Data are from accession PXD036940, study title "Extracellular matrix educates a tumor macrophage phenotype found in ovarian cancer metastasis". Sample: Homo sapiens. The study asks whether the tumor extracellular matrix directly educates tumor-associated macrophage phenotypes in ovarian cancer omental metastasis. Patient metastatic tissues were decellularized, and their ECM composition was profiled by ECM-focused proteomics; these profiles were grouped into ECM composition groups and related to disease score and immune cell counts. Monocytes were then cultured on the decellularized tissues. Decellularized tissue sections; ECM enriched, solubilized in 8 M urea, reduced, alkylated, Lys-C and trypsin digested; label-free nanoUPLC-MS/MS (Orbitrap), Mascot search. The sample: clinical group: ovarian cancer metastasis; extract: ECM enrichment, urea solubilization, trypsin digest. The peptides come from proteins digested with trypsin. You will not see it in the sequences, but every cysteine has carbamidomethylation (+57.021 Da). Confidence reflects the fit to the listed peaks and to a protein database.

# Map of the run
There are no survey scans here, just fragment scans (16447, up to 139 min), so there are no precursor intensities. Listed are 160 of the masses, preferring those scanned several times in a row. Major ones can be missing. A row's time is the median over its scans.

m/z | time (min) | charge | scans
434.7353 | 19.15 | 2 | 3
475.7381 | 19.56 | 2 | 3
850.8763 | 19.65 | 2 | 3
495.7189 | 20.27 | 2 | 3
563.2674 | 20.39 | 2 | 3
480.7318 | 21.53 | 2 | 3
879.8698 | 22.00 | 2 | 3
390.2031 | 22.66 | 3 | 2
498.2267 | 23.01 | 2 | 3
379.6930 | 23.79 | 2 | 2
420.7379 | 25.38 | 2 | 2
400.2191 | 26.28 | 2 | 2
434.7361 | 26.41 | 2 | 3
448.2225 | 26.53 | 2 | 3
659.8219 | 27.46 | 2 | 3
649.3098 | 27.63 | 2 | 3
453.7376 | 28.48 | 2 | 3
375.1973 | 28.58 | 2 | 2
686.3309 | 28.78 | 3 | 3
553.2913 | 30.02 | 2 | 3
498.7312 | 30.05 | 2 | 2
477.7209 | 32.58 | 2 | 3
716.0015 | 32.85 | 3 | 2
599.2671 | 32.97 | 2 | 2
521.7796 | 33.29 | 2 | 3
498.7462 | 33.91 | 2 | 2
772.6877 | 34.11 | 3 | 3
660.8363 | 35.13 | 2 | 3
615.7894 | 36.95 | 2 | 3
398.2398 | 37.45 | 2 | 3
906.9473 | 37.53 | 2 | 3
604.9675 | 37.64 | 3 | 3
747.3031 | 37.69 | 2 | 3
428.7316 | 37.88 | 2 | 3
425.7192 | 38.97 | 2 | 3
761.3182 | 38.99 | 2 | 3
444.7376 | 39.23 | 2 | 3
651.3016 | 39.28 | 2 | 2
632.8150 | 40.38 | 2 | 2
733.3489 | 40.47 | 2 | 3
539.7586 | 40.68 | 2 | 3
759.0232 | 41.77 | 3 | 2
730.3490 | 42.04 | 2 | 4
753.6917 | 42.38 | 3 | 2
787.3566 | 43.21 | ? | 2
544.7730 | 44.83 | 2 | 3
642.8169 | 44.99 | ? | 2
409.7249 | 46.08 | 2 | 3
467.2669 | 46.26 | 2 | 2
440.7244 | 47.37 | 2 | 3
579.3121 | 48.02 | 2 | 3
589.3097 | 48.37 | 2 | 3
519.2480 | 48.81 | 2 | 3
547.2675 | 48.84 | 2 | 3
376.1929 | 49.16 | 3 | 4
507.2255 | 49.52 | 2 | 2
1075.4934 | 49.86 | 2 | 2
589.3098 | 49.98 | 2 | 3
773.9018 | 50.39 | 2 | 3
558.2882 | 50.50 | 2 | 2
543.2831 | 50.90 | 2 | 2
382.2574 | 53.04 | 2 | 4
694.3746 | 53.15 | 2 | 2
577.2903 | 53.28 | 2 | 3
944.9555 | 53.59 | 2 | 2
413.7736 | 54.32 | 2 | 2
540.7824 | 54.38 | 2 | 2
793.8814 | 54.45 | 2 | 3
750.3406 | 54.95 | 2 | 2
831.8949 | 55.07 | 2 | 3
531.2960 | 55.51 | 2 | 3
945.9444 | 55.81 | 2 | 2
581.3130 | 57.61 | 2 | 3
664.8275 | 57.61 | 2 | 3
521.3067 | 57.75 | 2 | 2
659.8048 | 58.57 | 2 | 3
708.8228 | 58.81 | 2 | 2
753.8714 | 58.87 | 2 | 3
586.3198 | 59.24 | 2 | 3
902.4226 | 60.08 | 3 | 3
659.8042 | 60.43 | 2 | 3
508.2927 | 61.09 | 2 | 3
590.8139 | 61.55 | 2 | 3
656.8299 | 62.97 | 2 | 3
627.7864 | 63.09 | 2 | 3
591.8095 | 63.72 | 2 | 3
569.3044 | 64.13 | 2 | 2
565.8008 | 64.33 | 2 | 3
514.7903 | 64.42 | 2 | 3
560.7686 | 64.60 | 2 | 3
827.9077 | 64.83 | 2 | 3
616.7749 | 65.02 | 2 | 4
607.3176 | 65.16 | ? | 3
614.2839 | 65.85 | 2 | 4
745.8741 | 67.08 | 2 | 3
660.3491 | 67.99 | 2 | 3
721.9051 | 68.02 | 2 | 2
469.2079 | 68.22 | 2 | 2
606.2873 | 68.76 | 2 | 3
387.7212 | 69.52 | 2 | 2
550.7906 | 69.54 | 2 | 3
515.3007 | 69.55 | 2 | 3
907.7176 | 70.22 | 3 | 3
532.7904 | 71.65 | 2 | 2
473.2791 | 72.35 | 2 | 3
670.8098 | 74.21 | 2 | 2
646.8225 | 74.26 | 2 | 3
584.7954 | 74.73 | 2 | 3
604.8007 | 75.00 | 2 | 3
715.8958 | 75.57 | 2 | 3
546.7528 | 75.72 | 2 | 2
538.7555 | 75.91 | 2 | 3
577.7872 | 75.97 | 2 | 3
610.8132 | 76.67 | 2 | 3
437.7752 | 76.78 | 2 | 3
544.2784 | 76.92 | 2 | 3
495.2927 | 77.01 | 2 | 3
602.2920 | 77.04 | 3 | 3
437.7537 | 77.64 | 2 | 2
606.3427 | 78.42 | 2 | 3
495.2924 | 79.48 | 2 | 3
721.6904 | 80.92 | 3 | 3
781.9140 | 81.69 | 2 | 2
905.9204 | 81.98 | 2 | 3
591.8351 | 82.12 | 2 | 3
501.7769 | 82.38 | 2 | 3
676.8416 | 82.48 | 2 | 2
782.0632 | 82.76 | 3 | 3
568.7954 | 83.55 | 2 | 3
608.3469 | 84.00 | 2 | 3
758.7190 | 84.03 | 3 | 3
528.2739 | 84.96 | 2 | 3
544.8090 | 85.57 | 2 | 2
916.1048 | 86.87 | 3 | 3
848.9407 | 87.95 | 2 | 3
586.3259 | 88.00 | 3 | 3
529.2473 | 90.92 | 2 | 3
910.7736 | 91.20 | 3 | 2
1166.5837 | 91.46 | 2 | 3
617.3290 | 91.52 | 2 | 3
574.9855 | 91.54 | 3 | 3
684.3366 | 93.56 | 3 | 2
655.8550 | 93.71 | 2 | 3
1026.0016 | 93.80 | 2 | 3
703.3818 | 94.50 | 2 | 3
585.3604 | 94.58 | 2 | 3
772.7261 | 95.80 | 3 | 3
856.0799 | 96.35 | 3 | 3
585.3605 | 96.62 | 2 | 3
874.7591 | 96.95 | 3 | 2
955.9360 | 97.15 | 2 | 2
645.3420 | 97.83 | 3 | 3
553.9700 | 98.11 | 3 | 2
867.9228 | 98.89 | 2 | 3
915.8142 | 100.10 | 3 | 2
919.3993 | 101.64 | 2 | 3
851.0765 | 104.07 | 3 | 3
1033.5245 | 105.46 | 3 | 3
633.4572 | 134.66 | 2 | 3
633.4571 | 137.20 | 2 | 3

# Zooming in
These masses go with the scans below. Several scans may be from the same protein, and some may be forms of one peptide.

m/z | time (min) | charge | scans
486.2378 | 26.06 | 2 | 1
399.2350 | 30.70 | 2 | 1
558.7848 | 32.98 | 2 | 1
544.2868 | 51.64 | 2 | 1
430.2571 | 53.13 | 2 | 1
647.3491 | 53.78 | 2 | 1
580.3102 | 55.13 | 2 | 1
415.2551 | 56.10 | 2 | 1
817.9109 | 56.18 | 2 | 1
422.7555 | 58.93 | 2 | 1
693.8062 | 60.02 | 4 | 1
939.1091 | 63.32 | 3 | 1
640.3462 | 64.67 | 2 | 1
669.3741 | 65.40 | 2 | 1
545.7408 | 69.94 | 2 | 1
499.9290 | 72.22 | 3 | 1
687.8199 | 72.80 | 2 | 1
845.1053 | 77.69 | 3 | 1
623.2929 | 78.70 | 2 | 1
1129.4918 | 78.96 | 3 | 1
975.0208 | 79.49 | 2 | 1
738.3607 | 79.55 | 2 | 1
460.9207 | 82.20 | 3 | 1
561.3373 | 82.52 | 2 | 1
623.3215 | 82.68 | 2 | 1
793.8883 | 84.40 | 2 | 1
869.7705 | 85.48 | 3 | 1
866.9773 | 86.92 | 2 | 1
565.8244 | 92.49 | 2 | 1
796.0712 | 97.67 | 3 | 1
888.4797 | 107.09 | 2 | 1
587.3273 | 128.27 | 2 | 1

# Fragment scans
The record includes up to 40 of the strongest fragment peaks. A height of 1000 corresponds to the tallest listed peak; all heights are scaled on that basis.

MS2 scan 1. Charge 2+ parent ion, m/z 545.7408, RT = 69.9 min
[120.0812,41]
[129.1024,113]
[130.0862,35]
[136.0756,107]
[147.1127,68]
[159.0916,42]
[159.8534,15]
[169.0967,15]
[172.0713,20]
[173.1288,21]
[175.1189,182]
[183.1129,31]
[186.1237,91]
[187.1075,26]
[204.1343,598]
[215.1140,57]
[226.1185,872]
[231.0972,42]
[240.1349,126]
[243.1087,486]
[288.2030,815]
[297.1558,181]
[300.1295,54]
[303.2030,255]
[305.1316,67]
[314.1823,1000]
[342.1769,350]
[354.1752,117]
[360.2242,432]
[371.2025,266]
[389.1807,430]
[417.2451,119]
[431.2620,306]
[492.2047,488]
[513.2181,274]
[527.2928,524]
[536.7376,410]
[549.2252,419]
ID: no confident match

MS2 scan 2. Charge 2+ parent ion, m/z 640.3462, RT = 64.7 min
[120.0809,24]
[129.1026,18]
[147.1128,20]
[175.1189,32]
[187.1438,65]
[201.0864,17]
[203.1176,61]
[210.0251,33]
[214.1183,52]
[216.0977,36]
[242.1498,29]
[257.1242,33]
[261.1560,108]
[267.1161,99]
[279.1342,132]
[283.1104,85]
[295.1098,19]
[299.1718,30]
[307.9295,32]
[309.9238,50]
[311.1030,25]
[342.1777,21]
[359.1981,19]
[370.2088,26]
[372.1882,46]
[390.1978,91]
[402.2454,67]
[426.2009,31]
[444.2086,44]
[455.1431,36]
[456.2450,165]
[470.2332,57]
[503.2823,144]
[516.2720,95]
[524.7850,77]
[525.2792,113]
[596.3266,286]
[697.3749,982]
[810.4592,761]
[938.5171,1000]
ID: (+43.01)-GLQQITGHGGLR
Conf.: good
Protein: NADH dehydrogenase [ubiquinone] 1 alpha subcomplex subunit 12 (NDUFA12, Q9UI09)
Marked peaks: y1 = 175.1189 | b2 = 214.1183 | int. LQ = 242.1498 | int. QQ = 257.1242 | b3 = 342.1777 | int. LQQ = 370.2088 | y4 = 402.2454 | b4 = 470.2332 | y10-18(2+) = 524.7850 | y10-17(2+) = 525.2792 | y6 = 596.3266 | y7 = 697.3749 | y8 = 810.4592 | y9 = 938.5171

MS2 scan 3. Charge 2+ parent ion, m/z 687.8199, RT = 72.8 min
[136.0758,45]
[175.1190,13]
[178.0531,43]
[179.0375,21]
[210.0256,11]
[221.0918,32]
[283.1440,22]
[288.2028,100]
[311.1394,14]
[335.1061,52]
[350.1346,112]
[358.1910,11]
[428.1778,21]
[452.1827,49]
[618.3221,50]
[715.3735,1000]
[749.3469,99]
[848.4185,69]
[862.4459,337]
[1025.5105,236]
ID: YGEYFPGTGDLR
Conf.: firm
Protein: Histone deacetylase 1 (HDAC1, Q13547) (or a close relative)
Marked peaks: Imm-Y = 136.0758 | y1 = 175.1190 | b2 = 221.0918 | int. YF-28 = 283.1440 | y2 = 288.2028 | int. YF = 311.1394 | b3 = 350.1346 | y7(2+) = 358.1910 | int. PGTGD = 428.1778 | y6 = 618.3221 | y7 = 715.3735 | y8 = 862.4459 | y9 = 1025.5105

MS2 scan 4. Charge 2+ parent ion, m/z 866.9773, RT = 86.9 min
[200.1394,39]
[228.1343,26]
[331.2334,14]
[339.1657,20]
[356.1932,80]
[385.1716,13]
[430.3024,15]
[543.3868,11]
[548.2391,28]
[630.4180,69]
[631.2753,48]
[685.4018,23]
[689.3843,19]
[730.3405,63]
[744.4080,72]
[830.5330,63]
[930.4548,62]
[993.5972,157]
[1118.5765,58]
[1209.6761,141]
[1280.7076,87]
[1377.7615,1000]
ID: NLQPASEYTVSLVAIK
Conf.: firm
Protein: Fibronectin (FN1, P02751)
Marked peaks: a2 = 200.1394 | b2 = 228.1343 | y3 = 331.2334 | b3-17 = 339.1657 | b3 = 356.1932 | int. PASE = 385.1716 | y4 = 430.3024 | y5 = 543.3868 | y6 = 630.4180 | y13(2+) = 689.3843 | y14-18(2+) = 744.4080 | y8 = 830.5330 | y9 = 993.5972 | y11 = 1209.6761 | y12 = 1280.7076 | y13 = 1377.7615

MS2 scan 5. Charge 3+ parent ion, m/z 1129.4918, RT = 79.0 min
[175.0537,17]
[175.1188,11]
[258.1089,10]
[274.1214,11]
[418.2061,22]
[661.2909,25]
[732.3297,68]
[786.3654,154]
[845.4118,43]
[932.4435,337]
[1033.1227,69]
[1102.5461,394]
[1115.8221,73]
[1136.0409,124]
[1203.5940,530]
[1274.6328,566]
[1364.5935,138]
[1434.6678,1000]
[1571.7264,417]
ID: (+43.01)-MVQEQCCHSQLEELHCATGISLANEQDR
Conf.: good
Protein: Fibulin-1 (FBLN1, P23142)
Marked peaks: b1 = 175.0537 | y1 = 175.1188 | int. QE = 258.1089 | b2 = 274.1214 | y3 = 418.2061 | y5 = 661.2909 | y6 = 732.3297 | y14(2+) = 786.3654 | y7 = 845.4118 | y8 = 932.4435 | y10 = 1102.5461 | y20(2+) = 1136.0409 | y11 = 1203.5940 | y12 = 1274.6328 | y23(2+) = 1364.5935 | y13 = 1434.6678 | y14 = 1571.7264

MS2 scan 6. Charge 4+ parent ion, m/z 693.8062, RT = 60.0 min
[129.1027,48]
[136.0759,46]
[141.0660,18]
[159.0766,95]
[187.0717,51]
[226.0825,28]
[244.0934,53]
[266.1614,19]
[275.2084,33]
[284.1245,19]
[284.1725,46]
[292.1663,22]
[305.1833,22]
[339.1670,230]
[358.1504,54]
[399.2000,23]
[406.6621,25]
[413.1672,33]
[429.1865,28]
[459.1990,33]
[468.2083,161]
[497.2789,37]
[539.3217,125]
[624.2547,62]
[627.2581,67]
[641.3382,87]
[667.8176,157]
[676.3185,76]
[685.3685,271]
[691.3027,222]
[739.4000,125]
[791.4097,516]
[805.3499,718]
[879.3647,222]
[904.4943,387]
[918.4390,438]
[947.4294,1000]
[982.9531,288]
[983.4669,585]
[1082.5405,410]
ID: N(+0.98)ATYGHYAPGEEFHDVEDAETYKK
Conf.: good
Protein: Reticulocalbin-3 (RCN3, Q96D15)
Marked peaks: y1-18 = 129.1027 | Imm-Y = 136.0759 | a2 = 159.0766 | b2 = 187.0717 | y2 = 275.2084 | int. PGE = 284.1245 | int. YK = 292.1663 | int. YGH = 358.1504 | int. PGEE = 413.1672 | int. GHYA = 429.1865 | int. TYGH = 459.1990 | y4 = 539.3217 | b6-18 = 627.2581 | y11(2+) = 667.8176 | y6 = 739.4000 | b8 = 879.3647 | y16(2+) = 947.4294 | y17(2+) = 982.9531 | y8 = 983.4669 | y9 = 1082.5405

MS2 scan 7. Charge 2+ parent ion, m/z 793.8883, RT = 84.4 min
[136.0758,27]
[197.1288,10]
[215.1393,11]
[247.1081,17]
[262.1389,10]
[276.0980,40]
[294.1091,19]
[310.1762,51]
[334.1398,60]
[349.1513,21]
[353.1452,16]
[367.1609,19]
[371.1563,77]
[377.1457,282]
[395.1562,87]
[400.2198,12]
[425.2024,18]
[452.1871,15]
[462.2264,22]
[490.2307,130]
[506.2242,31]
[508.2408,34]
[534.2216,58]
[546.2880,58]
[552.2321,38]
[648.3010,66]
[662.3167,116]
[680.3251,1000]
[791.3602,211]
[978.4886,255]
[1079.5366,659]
ID: (+43.01)-SYTITGLQPGTDYK
Conf.: good
Protein: Fibronectin (FN1, P02751)
Marked peaks: Imm-Y = 136.0758 | int. TI-18 = 197.1288 | int. TI = 215.1393 | b2-18 = 276.0980 | b2 = 294.1091 | y2 = 310.1762 | a3 = 367.1609 | int. PGTD = 371.1563 | b3-18 = 377.1457 | b3 = 395.1562 | int. TGLQ = 400.2198 | y3 = 425.2024 | b4-18 = 490.2307 | b4 = 508.2408 | int. PGTDY = 534.2216 | b6-18 = 648.3010 | y6-18 = 662.3167 | y6 = 680.3251 | y7-17 = 791.3602 | y9 = 978.4886 | y10 = 1079.5366

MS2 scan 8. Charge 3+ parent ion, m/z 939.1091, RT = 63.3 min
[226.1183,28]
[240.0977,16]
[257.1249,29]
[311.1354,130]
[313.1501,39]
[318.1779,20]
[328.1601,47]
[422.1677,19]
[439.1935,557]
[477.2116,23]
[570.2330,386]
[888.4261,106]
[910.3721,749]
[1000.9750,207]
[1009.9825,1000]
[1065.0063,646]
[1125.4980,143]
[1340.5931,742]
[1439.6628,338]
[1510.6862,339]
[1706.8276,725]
ID: (-17.03)-QAQQMVQPQSPVAVSQSKPGCYDNGK
Conf.: good
Protein: Fibronectin (FN1, P02751)
Marked peaks: int. QP = 226.1183 | int. QQ = 257.1249 | b3 = 311.1354 | int. PQS = 313.1501 | y3 = 318.1779 | int. AQQ = 328.1601 | b4-17 = 422.1677 | b4 = 439.1935 | b5 = 570.2330 | y17-18(2+) = 888.4261 | y8 = 910.3721 | y19-18(2+) = 1000.9750 | y19(2+) = 1009.9825 | y20-18(2+) = 1065.0063 | y10 = 1125.4980 | y12 = 1340.5931 | y13 = 1439.6628 | y14 = 1510.6862 | y16 = 1706.8276

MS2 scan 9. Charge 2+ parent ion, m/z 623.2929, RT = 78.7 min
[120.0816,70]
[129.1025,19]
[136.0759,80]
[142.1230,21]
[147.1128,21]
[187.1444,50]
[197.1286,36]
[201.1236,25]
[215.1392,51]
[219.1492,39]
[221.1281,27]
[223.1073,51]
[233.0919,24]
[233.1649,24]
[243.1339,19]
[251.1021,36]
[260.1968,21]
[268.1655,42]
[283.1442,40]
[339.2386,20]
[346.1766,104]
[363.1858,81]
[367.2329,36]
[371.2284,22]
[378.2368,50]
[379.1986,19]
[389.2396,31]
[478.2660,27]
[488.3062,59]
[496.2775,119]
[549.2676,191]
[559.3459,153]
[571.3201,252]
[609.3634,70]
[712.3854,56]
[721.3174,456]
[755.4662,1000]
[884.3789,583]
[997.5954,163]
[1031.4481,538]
ID: LTFYGN(+0.98)WSEK
Conf.: firm
Protein: Spondin-1 (SPON1, Q9HCB6)
Marked peaks: Imm-F = 120.0816 | y1-18 = 129.1025 | Imm-Y = 136.0759 | y1 = 147.1128 | a2 = 187.1444 | b2-18 = 197.1286 | b2 = 215.1392 | y3 = 363.1858 | y4 = 549.2676 | y6 = 721.3174 | y7 = 884.3789 | y8 = 1031.4481

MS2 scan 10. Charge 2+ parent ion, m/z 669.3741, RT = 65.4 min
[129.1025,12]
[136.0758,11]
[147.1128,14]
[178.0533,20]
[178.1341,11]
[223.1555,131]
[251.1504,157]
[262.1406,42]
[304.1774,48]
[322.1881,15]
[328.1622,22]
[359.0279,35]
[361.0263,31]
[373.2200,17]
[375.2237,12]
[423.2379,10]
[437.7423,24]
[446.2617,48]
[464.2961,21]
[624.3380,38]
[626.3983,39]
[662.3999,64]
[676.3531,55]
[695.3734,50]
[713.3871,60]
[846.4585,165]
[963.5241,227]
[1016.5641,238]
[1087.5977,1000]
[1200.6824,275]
ID: HLAGLGLTEAIDK
Conf.: firm
Protein: Serpin H1 (SERPINH1, P50454)
Marked peaks: y1-18 = 129.1025 | y1 = 147.1128 | a2 = 223.1555 | b2 = 251.1504 | y2 = 262.1406 | b3-18 = 304.1774 | b3 = 322.1881 | b8-18(2+) = 373.2200 | y3 = 375.2237 | b9-18(2+) = 437.7423 | y4 = 446.2617 | b7 = 662.3999 | y6 = 676.3531 | y8 = 846.4585 | b10 = 963.5241 | y10 = 1016.5641 | y11 = 1087.5977 | y12 = 1200.6824

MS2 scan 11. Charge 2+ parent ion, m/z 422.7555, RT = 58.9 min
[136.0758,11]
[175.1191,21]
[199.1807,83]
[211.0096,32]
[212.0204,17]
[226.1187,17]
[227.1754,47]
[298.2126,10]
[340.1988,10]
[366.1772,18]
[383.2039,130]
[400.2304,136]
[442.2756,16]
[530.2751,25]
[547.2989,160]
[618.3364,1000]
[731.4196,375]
ID: ILAFPQR
Conf.: firm
Protein: sn-1-specific diacylglycerol lipase ABHD11 (ABHD11, Q8NFV4)
Marked peaks: y1 = 175.1191 | a2 = 199.1807 | int. PQ = 226.1187 | b2 = 227.1754 | b3 = 298.2126 | y3-17 = 383.2039 | y3 = 400.2304 | y4-17 = 530.2751 | y4 = 547.2989 | y5 = 618.3364 | y6 = 731.4196

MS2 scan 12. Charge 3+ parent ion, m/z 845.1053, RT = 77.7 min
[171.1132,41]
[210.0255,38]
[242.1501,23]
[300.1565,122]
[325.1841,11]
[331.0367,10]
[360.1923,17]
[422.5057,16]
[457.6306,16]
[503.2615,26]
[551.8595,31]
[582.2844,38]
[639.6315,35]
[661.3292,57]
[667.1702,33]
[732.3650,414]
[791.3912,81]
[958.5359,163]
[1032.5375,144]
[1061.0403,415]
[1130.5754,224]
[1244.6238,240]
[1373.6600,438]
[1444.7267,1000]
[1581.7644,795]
ID: LGELGAIAQVHAENGDIIAQEQTR
Conf.: firm
Protein: Dihydropyrimidinase-related protein 3 (DPYSL3, Q14195)
Marked peaks: b2 = 171.1132 | int. LGA = 242.1501 | b3 = 300.1565 | y5 = 661.3292 | y6 = 732.3650 | y14(2+) = 791.3912 | y8 = 958.5359 | y19(2+) = 1032.5375 | y20(2+) = 1061.0403 | y10 = 1130.5754 | y11 = 1244.6238 | y12 = 1373.6600 | y14 = 1581.7644

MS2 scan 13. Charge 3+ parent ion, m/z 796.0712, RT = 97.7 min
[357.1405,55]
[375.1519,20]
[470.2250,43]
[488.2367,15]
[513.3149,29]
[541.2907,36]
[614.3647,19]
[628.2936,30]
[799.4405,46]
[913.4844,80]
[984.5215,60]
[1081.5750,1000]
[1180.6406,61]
ID: (+43.01)-TETITGFQVDAVPANGQTPIQR
Conf.: tentative
Protein: Fibronectin (FN1, P02751), if the peptide is right
Marked peaks: b3-18 = 357.1405 | b3 = 375.1519 | b4-18 = 470.2250 | b4 = 488.2367 | y4 = 513.3149 | y10(2+) = 541.2907 | y5 = 614.3647 | b6-18 = 628.2936 | y7 = 799.4405 | y8 = 913.4844 | y9 = 984.5215 | y10 = 1081.5750 | y11 = 1180.6406

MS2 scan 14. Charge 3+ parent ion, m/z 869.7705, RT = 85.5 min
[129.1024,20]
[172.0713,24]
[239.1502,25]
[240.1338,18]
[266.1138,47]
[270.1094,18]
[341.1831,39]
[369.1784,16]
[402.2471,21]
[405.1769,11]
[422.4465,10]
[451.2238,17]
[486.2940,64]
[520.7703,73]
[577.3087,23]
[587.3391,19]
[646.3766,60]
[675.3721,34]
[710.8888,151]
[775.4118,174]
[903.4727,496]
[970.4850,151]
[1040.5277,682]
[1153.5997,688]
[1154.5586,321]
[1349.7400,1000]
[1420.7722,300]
ID: no reliable match

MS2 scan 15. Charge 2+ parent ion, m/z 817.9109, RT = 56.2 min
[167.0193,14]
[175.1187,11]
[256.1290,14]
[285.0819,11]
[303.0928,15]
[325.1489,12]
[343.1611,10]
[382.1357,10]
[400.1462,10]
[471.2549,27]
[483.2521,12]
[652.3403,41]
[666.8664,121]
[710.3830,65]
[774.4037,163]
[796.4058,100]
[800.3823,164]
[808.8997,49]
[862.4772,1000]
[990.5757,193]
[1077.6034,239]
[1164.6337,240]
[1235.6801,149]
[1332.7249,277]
ID: (+43.01)-GDSPASSKPISINYR
Conf.: fair
Protein: Fibronectin (FN1, P02751), if the peptide is right
Marked peaks: y1 = 175.1187 | int. SPA = 256.1290 | b3-18 = 285.0819 | b3 = 303.0928 | int. SPAS = 343.1611 | b4-18 = 382.1357 | b4 = 400.1462 | int. PASSK = 471.2549 | y5 = 652.3403 | y12(2+) = 666.8664 | y13(2+) = 710.3830 | prec-18(2+) = 808.8997 | y7 = 862.4772 | y8 = 990.5757 | y9 = 1077.6034 | y10 = 1164.6337 | y11 = 1235.6801 | y12 = 1332.7249

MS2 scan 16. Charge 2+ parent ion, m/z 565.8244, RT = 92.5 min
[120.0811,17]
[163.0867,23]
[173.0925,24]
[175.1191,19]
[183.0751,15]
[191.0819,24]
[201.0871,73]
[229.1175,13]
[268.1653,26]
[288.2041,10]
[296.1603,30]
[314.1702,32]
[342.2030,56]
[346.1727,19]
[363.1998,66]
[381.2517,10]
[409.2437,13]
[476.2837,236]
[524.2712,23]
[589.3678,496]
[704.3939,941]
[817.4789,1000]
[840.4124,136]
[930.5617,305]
ID: EAILDIITSR
Conf.: firm
Protein: Annexin A6 (ANXA6, P08133)
Marked peaks: a2 = 173.0925 | y1 = 175.1191 | b2-18 = 183.0751 | b2 = 201.0871 | int. LD = 229.1175 | b3-18 = 296.1603 | b3 = 314.1702 | int. ILD = 342.2030 | y3-17 = 346.1727 | y3 = 363.1998 | y7(2+) = 409.2437 | y4 = 476.2837 | b5-18 = 524.2712 | y5 = 589.3678 | y6 = 704.3939 | y7 = 817.4789 | y8 = 930.5617

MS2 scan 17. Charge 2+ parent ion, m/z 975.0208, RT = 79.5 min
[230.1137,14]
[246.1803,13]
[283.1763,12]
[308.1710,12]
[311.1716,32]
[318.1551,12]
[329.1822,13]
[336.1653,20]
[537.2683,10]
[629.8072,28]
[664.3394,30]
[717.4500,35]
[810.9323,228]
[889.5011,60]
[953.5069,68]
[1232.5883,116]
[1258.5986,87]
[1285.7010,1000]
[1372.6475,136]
ID: (+43.01)-VSVPTHPEAVGDASLTVVK
Conf.: speculative
Protein: Versican core protein (VCAN, P13611), if the peptide is right
Marked peaks: b2 = 230.1137 | y2 = 246.1803 | b3-18 = 311.1716 | int. PTH-18 = 318.1551 | b3 = 329.1822 | int. PTH = 336.1653 | b6 = 664.3394 | y7 = 717.4500 | y16(2+) = 810.9323 | y9 = 889.5011 | b12 = 1232.5883 | y13 = 1285.7010 | b14-18 = 1372.6475

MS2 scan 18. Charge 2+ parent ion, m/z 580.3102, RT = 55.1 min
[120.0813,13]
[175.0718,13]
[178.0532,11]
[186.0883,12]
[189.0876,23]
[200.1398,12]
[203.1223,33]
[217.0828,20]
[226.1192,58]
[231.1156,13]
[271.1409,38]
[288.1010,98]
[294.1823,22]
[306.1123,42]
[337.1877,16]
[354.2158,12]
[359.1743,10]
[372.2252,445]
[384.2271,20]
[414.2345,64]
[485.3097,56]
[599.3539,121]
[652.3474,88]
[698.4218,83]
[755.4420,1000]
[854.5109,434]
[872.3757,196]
ID: SSMVGVNLPQK
Conf.: firm
Protein: Phosphoglycerate kinase 1 (PGK1, P00558)
Marked peaks: b2 = 175.0718 | int. MV-28 = 203.1223 | int. PQ = 226.1192 | int. MV = 231.1156 | int. GVN = 271.1409 | b3-18 = 288.1010 | b3 = 306.1123 | y3-18 = 354.2158 | y3 = 372.2252 | int. GVNL = 384.2271 | y4 = 485.3097 | y5 = 599.3539 | y6 = 698.4218 | y7 = 755.4420 | y8 = 854.5109

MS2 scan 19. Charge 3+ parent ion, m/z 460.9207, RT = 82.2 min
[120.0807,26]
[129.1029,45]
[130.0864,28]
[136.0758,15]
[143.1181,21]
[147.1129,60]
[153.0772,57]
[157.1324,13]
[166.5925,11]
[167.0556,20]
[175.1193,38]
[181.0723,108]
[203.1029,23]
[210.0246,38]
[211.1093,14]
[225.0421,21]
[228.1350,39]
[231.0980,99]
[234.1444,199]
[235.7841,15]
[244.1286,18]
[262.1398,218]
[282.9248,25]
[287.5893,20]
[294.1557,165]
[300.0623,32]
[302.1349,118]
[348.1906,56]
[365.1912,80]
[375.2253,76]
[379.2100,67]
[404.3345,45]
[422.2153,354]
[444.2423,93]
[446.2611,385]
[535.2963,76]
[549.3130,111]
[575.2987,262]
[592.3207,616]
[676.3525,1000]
Compared with scan 10, the neutral mass is about 43.01 Da heavier. Shared peaks include scan 10's y1, y2, y3, y4 and y6. Shifted by that mass: scan 10's b2 to 294.1557, b3 to 365.1912.
ID: (+43.01)-HLAGLGLTEAIDK
Conf.: good
Protein: Serpin H1 (SERPINH1, P50454)
Marked peaks: y1-18 = 129.1029 | y1-17 = 130.0864 | y1 = 147.1129 | a1 = 153.0772 | b1 = 181.0723 | int. TE-28 = 203.1029 | int. GLG = 228.1350 | int. TE = 231.0980 | y2-18 = 244.1286 | y2 = 262.1398 | b2 = 294.1557 | int. TEA = 302.1349 | b3 = 365.1912 | y3 = 375.2253 | b4 = 422.2153 | y4 = 446.2611 | b5 = 535.2963 | y5 = 575.2987 | b6 = 592.3207 | y6 = 676.3525

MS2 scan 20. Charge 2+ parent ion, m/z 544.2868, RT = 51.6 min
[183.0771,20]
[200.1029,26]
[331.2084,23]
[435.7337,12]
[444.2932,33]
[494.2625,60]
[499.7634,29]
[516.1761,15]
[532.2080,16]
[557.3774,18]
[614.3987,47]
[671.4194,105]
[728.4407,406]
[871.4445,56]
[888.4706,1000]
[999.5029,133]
ID: AQCGGGLLGVR
Conf.: firm
Protein: Versican core protein (VCAN, P13611)
Marked peaks: b2-17 = 183.0771 | b2 = 200.1029 | y3 = 331.2084 | y4 = 444.2932 | y5 = 557.3774 | y6 = 614.3987 | y7 = 671.4194 | y8 = 728.4407 | y9-17 = 871.4445 | y9 = 888.4706 | y10-17 = 999.5029

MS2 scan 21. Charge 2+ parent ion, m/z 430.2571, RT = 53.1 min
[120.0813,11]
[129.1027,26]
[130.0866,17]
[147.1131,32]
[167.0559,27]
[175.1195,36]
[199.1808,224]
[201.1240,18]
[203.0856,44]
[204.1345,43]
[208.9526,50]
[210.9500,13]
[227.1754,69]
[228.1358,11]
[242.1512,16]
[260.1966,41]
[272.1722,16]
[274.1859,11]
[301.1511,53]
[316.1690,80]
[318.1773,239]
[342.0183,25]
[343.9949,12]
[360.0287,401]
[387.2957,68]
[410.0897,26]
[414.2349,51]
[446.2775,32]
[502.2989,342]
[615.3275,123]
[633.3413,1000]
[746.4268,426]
ID: ILMAINGK
Conf.: firm
Protein: Membrane-associated progesterone receptor component 1 (PGRMC1, O00264)
Marked peaks: y1-18 = 129.1027 | y1-17 = 130.0866 | y1 = 147.1131 | a2 = 199.1808 | int. MA = 203.0856 | y2 = 204.1345 | b2 = 227.1754 | int. IN = 228.1358 | y3-17 = 301.1511 | int. LMA = 316.1690 | y3 = 318.1773 | y4-17 = 414.2349 | y5 = 502.2989 | y6 = 633.3413 | y7 = 746.4268

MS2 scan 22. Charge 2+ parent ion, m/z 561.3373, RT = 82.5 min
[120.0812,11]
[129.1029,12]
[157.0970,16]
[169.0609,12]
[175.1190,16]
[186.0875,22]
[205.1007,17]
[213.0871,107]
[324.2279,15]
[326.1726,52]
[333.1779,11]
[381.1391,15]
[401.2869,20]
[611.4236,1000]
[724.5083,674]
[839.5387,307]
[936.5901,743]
ID: ANPDLPILIR
Conf.: firm
Protein: NADH dehydrogenase [ubiquinone] 1 alpha subcomplex subunit 2 (NDUFA2, O43678)
Marked peaks: b2-17 = 169.0609 | y1 = 175.1190 | b2 = 186.0875 | int. PD = 213.0871 | int. LPI = 324.2279 | int. PDL = 326.1726 | b4-17 = 381.1391 | y3 = 401.2869 | y5 = 611.4236 | y6 = 724.5083 | y7 = 839.5387 | y8 = 936.5901

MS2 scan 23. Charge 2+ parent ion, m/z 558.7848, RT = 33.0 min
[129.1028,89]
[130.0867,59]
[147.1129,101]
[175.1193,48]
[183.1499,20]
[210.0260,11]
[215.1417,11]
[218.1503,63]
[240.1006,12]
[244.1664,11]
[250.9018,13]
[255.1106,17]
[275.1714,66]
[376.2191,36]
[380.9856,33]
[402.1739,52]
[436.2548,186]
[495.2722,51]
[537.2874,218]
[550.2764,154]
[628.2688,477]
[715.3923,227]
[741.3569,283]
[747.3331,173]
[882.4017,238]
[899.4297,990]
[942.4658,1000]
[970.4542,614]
ID: (+43.01)-SDRPELTGAK
Conf.: good
Protein: Electron transfer flavoprotein subunit alpha, mitochondrial (ETFA, P13804)
Marked peaks: y1-18 = 129.1028 | y1-17 = 130.0867 | y1 = 147.1129 | y2 = 218.1503 | y3 = 275.1714 | y4 = 376.2191 | b3 = 402.1739 | y8(2+) = 436.2548 | prec-17(2+) = 550.2764 | b5 = 628.2688 | y7 = 715.3923 | b6 = 741.3569 | b8-17 = 882.4017 | b8 = 899.4297 | a9 = 942.4658 | b9 = 970.4542

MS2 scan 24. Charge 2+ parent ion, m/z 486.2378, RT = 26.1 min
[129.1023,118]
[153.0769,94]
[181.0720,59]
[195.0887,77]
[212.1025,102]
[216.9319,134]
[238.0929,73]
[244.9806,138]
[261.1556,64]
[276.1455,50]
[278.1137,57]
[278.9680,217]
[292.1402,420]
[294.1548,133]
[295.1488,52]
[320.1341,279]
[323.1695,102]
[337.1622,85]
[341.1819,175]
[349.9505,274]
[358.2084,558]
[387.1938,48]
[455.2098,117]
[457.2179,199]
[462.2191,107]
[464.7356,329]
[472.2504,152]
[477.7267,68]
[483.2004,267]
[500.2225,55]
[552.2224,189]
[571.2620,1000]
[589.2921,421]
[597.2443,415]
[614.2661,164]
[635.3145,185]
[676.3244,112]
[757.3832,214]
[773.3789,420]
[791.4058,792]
ID: (+43.01)-HGVYNPNK
Conf.: good
Protein: Malate dehydrogenase, mitochondrial (MDH2, P40926)
Marked peaks: y1-18 = 129.1023 | a1 = 153.0769 | b1 = 181.0720 | b2 = 238.0929 | y2 = 261.1556 | b3 = 337.1622 | y3-17 = 341.1819 | y3 = 358.2084 | y4 = 472.2504 | prec-17(2+) = 477.7267 | b4 = 500.2225 | b5-17 = 597.2443 | b5 = 614.2661 | y5 = 635.3145 | y7 = 791.4058

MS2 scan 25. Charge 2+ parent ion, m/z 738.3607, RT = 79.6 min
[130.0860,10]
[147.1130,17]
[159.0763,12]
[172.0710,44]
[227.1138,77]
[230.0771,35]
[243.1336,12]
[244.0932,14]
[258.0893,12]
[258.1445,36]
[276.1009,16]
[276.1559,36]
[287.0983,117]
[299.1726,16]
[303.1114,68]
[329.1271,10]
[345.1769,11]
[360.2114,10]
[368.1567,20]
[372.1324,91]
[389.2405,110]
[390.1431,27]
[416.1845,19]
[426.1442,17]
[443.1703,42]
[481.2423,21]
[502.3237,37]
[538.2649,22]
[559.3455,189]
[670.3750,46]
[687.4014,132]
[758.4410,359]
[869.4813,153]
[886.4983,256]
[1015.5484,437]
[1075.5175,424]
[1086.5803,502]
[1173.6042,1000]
ID: (+43.01)-AGMSAEQAQGLLEK
Conf.: good
Protein: Glutathione S-transferase kappa 1 (GSTK1, Q9Y2Q3)
Marked peaks: y1-17 = 130.0860 | y1 = 147.1130 | int. SA = 159.0763 | b2 = 172.0710 | int. LE = 243.1336 | int. GMS-18 = 258.0893 | y2-18 = 258.1445 | int. GMS = 276.1009 | y2 = 276.1559 | int. QGL = 299.1726 | b3 = 303.1114 | b4-18 = 372.1324 | y3 = 389.2405 | b4 = 390.1431 | b5-18 = 443.1703 | y4 = 502.3237 | y5 = 559.3455 | y6-17 = 670.3750 | y6 = 687.4014 | y7 = 758.4410 | y8-17 = 869.4813 | y8 = 886.4983 | y9 = 1015.5484 | y10 = 1086.5803 | y11 = 1173.6042

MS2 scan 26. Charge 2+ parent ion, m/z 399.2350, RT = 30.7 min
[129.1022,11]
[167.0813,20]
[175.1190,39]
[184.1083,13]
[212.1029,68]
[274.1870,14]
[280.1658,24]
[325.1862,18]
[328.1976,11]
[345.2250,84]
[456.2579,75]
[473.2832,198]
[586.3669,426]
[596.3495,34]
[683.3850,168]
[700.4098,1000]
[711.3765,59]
ID: PNLNAIR
Conf.: firm
Protein: Histone deacetylase 7 (HDAC7, Q8WUI4)
Marked peaks: y1 = 175.1190 | a2 = 184.1083 | b2 = 212.1029 | b3 = 325.1862 | y4-17 = 456.2579 | y4 = 473.2832 | y5 = 586.3669 | y6-17 = 683.3850 | y6 = 700.4098

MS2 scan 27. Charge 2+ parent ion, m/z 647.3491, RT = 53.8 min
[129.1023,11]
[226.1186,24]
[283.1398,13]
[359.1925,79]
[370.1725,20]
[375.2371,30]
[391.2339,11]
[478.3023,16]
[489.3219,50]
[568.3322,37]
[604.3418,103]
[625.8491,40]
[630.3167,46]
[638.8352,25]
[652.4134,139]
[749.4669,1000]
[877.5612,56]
ID: (+43.01)-DSGNKPPGLLPR
Conf.: tentative
Protein: Glutathione S-transferase kappa 1 (GSTK1, Q9Y2Q3), if the peptide is right
Marked peaks: b7(2+) = 370.1725 | y7(2+) = 375.2371 | int. PPGLL = 478.3023 | y11(2+) = 568.3322 | prec-17(2+) = 638.8352 | y6 = 652.4134 | y7 = 749.4669 | y8 = 877.5612

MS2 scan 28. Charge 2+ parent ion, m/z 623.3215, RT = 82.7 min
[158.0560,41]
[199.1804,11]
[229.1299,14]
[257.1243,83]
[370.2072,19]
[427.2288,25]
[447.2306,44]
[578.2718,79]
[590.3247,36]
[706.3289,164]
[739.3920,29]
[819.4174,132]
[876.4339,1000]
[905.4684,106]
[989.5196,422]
ID: (+43.01)-NVIGLQMGTNR
Conf.: good
Protein: Transgelin-2 (TAGLN2, P37802)
Marked peaks: b1 = 158.0560 | a2 = 229.1299 | b2 = 257.1243 | b3 = 370.2072 | b4 = 427.2288 | y4 = 447.2306 | y5 = 578.2718 | y6 = 706.3289 | y7 = 819.4174 | y8 = 876.4339 | y9 = 989.5196

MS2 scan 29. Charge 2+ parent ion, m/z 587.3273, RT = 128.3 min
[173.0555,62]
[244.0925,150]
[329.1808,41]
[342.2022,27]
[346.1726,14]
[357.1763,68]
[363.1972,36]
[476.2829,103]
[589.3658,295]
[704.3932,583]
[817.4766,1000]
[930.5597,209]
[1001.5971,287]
Compared with scan 16, this peptide measures about 43.01 Da heavier. Shared peaks include scan 16's y3, y4, y5, y6, y7 and y8. Moved by the same mass: that scan's b2 to 244.0925, b3 to 357.1763.
ID: (+43.01)-EAILDIITSR
Conf.: good
Protein: Annexin A6 (ANXA6, P08133)
Marked peaks: b1 = 173.0555 | b2 = 244.0925 | a3 = 329.1808 | int. ILD = 342.2022 | y3-17 = 346.1726 | b3 = 357.1763 | y3 = 363.1972 | y4 = 476.2829 | y5 = 589.3658 | y6 = 704.3932 | y7 = 817.4766 | y8 = 930.5597 | y9 = 1001.5971

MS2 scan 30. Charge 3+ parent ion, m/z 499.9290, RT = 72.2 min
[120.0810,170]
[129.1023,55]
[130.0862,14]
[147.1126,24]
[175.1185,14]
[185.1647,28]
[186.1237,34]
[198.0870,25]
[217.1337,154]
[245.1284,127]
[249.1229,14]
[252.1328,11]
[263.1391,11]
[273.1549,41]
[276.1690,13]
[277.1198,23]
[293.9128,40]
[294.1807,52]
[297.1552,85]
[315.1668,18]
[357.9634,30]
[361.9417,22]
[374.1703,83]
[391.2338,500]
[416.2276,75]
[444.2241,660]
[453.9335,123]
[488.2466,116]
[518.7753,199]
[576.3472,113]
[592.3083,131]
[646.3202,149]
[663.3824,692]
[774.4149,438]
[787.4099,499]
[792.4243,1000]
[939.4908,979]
ID: QSVFPFESGKPFK
Conf.: firm
Protein: Galectin-3 (LGALS3, P17931)
Marked peaks: Imm-F = 120.0810 | y1-18 = 129.1023 | y1-17 = 130.0862 | y1 = 147.1126 | int. GK = 186.1237 | b2-18 = 198.0870 | int. FP-28 = 217.1337 | int. FP = 245.1284 | int. FE-28 = 249.1229 | int. SGK = 273.1549 | y2-18 = 276.1690 | int. FE = 277.1198 | y2 = 294.1807 | b3-18 = 297.1552 | b3 = 315.1668 | int. PFE = 374.1703 | y3 = 391.2338 | b4-18 = 444.2241 | y9(2+) = 518.7753 | y5 = 576.3472 | y10(2+) = 592.3083 | int. PFESGK = 646.3202 | y6 = 663.3824 | y7-18 = 774.4149 | y7 = 792.4243 | y8 = 939.4908

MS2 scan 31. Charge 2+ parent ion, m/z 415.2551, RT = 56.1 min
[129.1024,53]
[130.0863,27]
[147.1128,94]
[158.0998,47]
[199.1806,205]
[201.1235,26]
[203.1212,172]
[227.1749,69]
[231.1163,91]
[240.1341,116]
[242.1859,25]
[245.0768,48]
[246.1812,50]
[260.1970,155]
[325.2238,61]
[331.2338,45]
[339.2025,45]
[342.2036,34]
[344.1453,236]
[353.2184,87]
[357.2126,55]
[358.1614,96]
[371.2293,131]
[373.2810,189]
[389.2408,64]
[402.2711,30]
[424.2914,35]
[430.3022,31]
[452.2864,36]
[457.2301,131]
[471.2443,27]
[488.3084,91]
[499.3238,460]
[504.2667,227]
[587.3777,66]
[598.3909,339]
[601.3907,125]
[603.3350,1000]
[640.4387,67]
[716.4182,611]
ID: IIDDLLK
Conf.: firm
Protein: Cytosolic beta-glucosidase (GBA3, Q9H227)
Marked peaks: y1-18 = 129.1024 | y1-17 = 130.0863 | y1 = 147.1128 | a2 = 199.1806 | b2 = 227.1749 | y2-18 = 242.1859 | y2 = 260.1970 | b3 = 342.2036 | int. IDD = 344.1453 | y3 = 373.2810 | b4 = 457.2301 | y4 = 488.3084 | y5 = 603.3350 | y6 = 716.4182

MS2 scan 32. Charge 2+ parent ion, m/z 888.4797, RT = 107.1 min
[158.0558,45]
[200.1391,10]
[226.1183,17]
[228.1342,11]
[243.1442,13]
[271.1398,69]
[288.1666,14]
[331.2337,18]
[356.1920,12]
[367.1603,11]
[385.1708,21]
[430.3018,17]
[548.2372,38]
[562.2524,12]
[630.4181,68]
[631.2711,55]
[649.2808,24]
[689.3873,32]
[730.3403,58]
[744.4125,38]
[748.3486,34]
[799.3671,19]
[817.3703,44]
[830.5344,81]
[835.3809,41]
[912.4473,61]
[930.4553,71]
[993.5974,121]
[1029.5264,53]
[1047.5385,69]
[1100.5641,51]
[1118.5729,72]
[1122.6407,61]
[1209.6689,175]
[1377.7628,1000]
Relative to scan 4, this peptide measures about 43.00 Da heavier. The peaks in common include that scan's y3, y4, y6, y8, y9, y11, y13 and y13(2+). Shifted by that mass: that scan's b2 to 271.1398.
ID: (+43.01)-NLQPASEYTVSLVAIK
Conf.: good
Protein: Fibronectin (FN1, P02751)
Marked peaks: b1 = 158.0558 | int. QP = 226.1183 | a2 = 243.1442 | b2 = 271.1398 | y3 = 331.2337 | int. PASE = 385.1708 | y4 = 430.3018 | int. PASEY = 548.2372 | y6 = 630.4181 | int. PASEYT = 649.2808 | y13(2+) = 689.3873 | y14-18(2+) = 744.4125 | y8 = 830.5344 | y9 = 993.5974 | y10 = 1122.6407 | y11 = 1209.6689 | y13 = 1377.7628

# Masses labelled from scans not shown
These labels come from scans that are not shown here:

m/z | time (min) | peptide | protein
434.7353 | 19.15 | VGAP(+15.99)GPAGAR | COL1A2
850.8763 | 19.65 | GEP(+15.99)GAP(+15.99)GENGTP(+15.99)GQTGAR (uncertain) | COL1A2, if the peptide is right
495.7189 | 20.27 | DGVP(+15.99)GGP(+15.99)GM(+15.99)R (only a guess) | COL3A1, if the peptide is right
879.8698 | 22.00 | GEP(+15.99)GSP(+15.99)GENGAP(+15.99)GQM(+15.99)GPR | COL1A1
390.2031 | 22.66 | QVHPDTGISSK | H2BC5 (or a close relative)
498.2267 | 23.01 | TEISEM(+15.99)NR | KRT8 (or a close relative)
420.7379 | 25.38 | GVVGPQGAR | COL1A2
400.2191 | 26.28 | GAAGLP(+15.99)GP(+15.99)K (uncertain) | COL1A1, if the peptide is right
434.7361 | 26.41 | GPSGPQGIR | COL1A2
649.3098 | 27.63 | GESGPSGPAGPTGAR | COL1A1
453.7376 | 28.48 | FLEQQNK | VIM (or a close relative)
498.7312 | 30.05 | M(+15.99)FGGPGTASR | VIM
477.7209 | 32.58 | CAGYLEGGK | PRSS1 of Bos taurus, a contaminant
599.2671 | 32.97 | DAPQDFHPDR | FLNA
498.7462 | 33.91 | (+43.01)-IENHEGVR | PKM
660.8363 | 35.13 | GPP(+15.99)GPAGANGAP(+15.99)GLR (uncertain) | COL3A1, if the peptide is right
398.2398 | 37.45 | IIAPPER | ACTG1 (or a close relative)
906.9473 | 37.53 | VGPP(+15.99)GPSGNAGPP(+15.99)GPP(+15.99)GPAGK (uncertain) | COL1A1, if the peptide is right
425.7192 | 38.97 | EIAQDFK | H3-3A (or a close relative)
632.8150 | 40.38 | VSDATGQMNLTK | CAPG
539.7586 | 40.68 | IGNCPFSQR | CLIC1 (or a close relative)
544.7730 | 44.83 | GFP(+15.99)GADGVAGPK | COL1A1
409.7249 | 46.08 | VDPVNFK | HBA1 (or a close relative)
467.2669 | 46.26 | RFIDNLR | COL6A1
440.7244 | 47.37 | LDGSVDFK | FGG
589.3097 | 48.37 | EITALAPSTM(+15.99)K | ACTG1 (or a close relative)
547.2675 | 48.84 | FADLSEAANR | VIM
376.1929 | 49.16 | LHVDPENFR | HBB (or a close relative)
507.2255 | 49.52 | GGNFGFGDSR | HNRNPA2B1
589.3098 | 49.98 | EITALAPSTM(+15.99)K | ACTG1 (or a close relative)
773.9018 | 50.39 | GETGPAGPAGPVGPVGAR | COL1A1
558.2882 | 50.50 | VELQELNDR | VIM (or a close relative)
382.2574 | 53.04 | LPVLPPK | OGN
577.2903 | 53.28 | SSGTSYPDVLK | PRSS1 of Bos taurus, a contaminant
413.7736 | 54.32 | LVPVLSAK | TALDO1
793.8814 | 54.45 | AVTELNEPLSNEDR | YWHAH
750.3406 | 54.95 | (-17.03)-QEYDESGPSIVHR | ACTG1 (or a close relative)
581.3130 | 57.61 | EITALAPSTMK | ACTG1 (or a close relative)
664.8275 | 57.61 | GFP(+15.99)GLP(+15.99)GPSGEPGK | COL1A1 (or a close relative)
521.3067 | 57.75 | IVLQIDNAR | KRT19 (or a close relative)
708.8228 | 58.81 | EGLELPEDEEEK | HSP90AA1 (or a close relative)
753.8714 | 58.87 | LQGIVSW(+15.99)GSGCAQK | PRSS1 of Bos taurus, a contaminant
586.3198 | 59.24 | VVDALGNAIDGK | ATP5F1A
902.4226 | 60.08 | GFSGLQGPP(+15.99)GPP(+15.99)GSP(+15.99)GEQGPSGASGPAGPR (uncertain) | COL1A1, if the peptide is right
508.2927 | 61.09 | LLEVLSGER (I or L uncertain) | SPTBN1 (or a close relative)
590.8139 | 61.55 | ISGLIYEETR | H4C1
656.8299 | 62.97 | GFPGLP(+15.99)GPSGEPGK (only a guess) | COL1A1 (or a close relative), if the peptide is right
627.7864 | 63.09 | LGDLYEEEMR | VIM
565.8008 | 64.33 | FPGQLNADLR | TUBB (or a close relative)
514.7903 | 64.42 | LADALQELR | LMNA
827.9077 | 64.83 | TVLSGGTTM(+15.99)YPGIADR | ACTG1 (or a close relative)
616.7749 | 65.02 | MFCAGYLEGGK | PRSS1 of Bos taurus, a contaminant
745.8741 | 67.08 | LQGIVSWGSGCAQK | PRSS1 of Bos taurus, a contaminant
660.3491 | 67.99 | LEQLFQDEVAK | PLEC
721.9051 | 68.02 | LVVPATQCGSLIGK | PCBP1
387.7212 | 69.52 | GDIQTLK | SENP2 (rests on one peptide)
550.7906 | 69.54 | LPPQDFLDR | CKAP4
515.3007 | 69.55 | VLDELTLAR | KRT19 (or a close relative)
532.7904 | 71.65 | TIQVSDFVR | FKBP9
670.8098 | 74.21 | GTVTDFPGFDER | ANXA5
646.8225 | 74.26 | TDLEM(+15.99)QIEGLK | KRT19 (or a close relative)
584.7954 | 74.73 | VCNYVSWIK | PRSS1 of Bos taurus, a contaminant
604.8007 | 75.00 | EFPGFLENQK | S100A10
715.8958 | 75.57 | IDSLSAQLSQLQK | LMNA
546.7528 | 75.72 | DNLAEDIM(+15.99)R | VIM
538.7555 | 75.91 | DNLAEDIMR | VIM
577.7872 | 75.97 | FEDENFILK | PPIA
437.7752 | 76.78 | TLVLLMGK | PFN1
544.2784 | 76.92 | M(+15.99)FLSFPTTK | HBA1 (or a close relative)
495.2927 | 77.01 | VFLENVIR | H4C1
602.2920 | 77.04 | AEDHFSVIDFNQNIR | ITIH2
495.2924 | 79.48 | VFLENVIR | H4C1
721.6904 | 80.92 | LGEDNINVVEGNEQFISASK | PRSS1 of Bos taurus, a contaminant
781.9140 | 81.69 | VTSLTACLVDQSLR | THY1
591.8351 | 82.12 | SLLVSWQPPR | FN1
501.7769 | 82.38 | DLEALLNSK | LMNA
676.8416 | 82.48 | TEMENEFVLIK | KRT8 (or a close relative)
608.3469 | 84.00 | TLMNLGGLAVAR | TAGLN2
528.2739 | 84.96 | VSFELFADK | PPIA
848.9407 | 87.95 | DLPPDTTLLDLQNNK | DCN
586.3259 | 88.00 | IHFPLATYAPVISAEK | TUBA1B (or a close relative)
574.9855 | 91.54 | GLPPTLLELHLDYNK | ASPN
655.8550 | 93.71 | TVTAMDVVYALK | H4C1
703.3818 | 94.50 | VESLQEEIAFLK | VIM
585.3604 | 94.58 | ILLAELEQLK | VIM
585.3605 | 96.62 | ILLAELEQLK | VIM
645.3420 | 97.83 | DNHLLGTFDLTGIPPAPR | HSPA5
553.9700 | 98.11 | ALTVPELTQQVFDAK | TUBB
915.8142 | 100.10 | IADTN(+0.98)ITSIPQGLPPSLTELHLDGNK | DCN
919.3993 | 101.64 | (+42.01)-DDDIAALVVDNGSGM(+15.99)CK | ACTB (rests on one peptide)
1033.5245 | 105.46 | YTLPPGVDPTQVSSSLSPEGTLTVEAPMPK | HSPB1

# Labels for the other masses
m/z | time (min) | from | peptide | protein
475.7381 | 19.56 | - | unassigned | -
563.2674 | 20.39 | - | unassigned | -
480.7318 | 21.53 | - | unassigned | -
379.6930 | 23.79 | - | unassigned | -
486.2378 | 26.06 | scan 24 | (+43.01)-HGVYNPNK | MDH2
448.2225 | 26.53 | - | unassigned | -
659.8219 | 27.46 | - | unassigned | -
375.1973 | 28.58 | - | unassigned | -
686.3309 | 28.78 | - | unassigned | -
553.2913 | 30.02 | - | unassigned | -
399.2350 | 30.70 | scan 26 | PNLNAIR | HDAC7
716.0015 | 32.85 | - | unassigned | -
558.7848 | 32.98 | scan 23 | (+43.01)-SDRPELTGAK | ETFA
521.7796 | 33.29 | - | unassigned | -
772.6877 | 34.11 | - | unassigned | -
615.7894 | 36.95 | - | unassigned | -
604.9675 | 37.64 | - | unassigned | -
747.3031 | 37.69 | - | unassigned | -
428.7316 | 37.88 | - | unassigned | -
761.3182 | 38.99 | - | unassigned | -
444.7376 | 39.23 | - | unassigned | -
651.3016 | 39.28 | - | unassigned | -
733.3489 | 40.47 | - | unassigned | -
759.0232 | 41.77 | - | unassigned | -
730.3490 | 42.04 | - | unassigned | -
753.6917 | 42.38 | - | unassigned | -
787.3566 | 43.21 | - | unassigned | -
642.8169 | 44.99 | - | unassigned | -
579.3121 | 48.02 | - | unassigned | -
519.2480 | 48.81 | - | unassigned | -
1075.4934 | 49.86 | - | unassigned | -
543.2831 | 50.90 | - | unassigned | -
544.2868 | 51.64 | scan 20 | AQCGGGLLGVR | VCAN
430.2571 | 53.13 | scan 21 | ILMAINGK | PGRMC1
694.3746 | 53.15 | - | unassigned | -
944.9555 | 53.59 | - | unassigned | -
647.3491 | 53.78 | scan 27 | (+43.01)-DSGNKPPGLLPR (only a guess) | GSTK1, if the peptide is right
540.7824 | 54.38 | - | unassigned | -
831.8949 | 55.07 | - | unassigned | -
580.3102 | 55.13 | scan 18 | SSMVGVNLPQK | PGK1
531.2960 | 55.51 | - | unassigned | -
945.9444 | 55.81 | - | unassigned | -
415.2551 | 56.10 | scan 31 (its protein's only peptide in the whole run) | IIDDLLK | GBA3 (rests on one peptide)
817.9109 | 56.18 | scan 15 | (+43.01)-GDSPASSKPISINYR (uncertain) | FN1, if the peptide is right
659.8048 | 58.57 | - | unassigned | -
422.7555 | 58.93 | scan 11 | ILAFPQR | ABHD11
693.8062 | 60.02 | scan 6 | N(+0.98)ATYGHYAPGEEFHDVEDAETYKK | RCN3
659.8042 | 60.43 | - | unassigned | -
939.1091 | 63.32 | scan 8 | (-17.03)-QAQQMVQPQSPVAVSQSKPGCYDNGK | FN1
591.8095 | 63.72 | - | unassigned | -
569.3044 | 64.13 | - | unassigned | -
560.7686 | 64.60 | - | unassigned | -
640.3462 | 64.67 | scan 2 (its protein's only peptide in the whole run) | (+43.01)-GLQQITGHGGLR | NDUFA12 (rests on one peptide)
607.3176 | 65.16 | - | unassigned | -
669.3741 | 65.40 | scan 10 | HLAGLGLTEAIDK | SERPINH1
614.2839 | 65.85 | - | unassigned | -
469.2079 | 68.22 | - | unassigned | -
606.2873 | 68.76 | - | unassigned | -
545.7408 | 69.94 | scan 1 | unassigned | -
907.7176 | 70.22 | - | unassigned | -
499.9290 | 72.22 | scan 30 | QSVFPFESGKPFK | LGALS3
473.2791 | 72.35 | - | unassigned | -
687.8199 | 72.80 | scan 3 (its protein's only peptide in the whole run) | YGEYFPGTGDLR | HDAC1 (or a close relative) (rests on one peptide)
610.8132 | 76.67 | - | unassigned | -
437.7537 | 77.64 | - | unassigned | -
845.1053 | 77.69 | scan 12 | LGELGAIAQVHAENGDIIAQEQTR | DPYSL3
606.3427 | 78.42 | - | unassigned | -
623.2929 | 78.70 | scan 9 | LTFYGN(+0.98)WSEK | SPON1
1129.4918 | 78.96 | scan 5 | (+43.01)-MVQEQCCHSQLEELHCATGISLANEQDR | FBLN1
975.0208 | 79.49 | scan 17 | (+43.01)-VSVPTHPEAVGDASLTVVK (only a guess) | VCAN, if the peptide is right
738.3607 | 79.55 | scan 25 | (+43.01)-AGMSAEQAQGLLEK | GSTK1
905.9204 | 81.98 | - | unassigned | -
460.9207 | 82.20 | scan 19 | (+43.01)-HLAGLGLTEAIDK | SERPINH1
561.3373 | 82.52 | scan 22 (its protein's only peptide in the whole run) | ANPDLPILIR | NDUFA2 (rests on one peptide)
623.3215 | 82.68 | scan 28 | (+43.01)-NVIGLQMGTNR | TAGLN2
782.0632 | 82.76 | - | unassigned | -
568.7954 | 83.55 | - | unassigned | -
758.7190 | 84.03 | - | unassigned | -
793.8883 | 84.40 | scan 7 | (+43.01)-SYTITGLQPGTDYK | FN1
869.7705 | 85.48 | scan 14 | unassigned | -
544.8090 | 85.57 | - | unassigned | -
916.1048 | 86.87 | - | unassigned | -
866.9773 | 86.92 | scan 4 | NLQPASEYTVSLVAIK | FN1
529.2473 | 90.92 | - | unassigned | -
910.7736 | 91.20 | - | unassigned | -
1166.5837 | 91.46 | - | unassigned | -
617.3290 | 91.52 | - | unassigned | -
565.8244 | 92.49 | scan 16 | EAILDIITSR | ANXA6
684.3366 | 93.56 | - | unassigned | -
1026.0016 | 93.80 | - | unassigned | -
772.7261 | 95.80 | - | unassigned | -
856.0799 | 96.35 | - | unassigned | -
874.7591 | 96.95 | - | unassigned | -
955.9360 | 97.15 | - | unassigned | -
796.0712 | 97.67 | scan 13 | (+43.01)-TETITGFQVDAVPANGQTPIQR (only a guess) | FN1, if the peptide is right
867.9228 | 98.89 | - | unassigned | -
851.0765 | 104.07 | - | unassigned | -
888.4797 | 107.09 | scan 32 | (+43.01)-NLQPASEYTVSLVAIK | FN1
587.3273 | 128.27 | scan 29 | (+43.01)-EAILDIITSR | ANXA6
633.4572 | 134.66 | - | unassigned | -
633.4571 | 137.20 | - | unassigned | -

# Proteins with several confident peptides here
- Scans 4, 7, 8 and 32: 3 peptides of Fibronectin (FN1, P02751). These scans cover residues 32-57, 1055-1070 and 1958-1971 of its 2477 residues. Scans 13 and 15 may belong here too.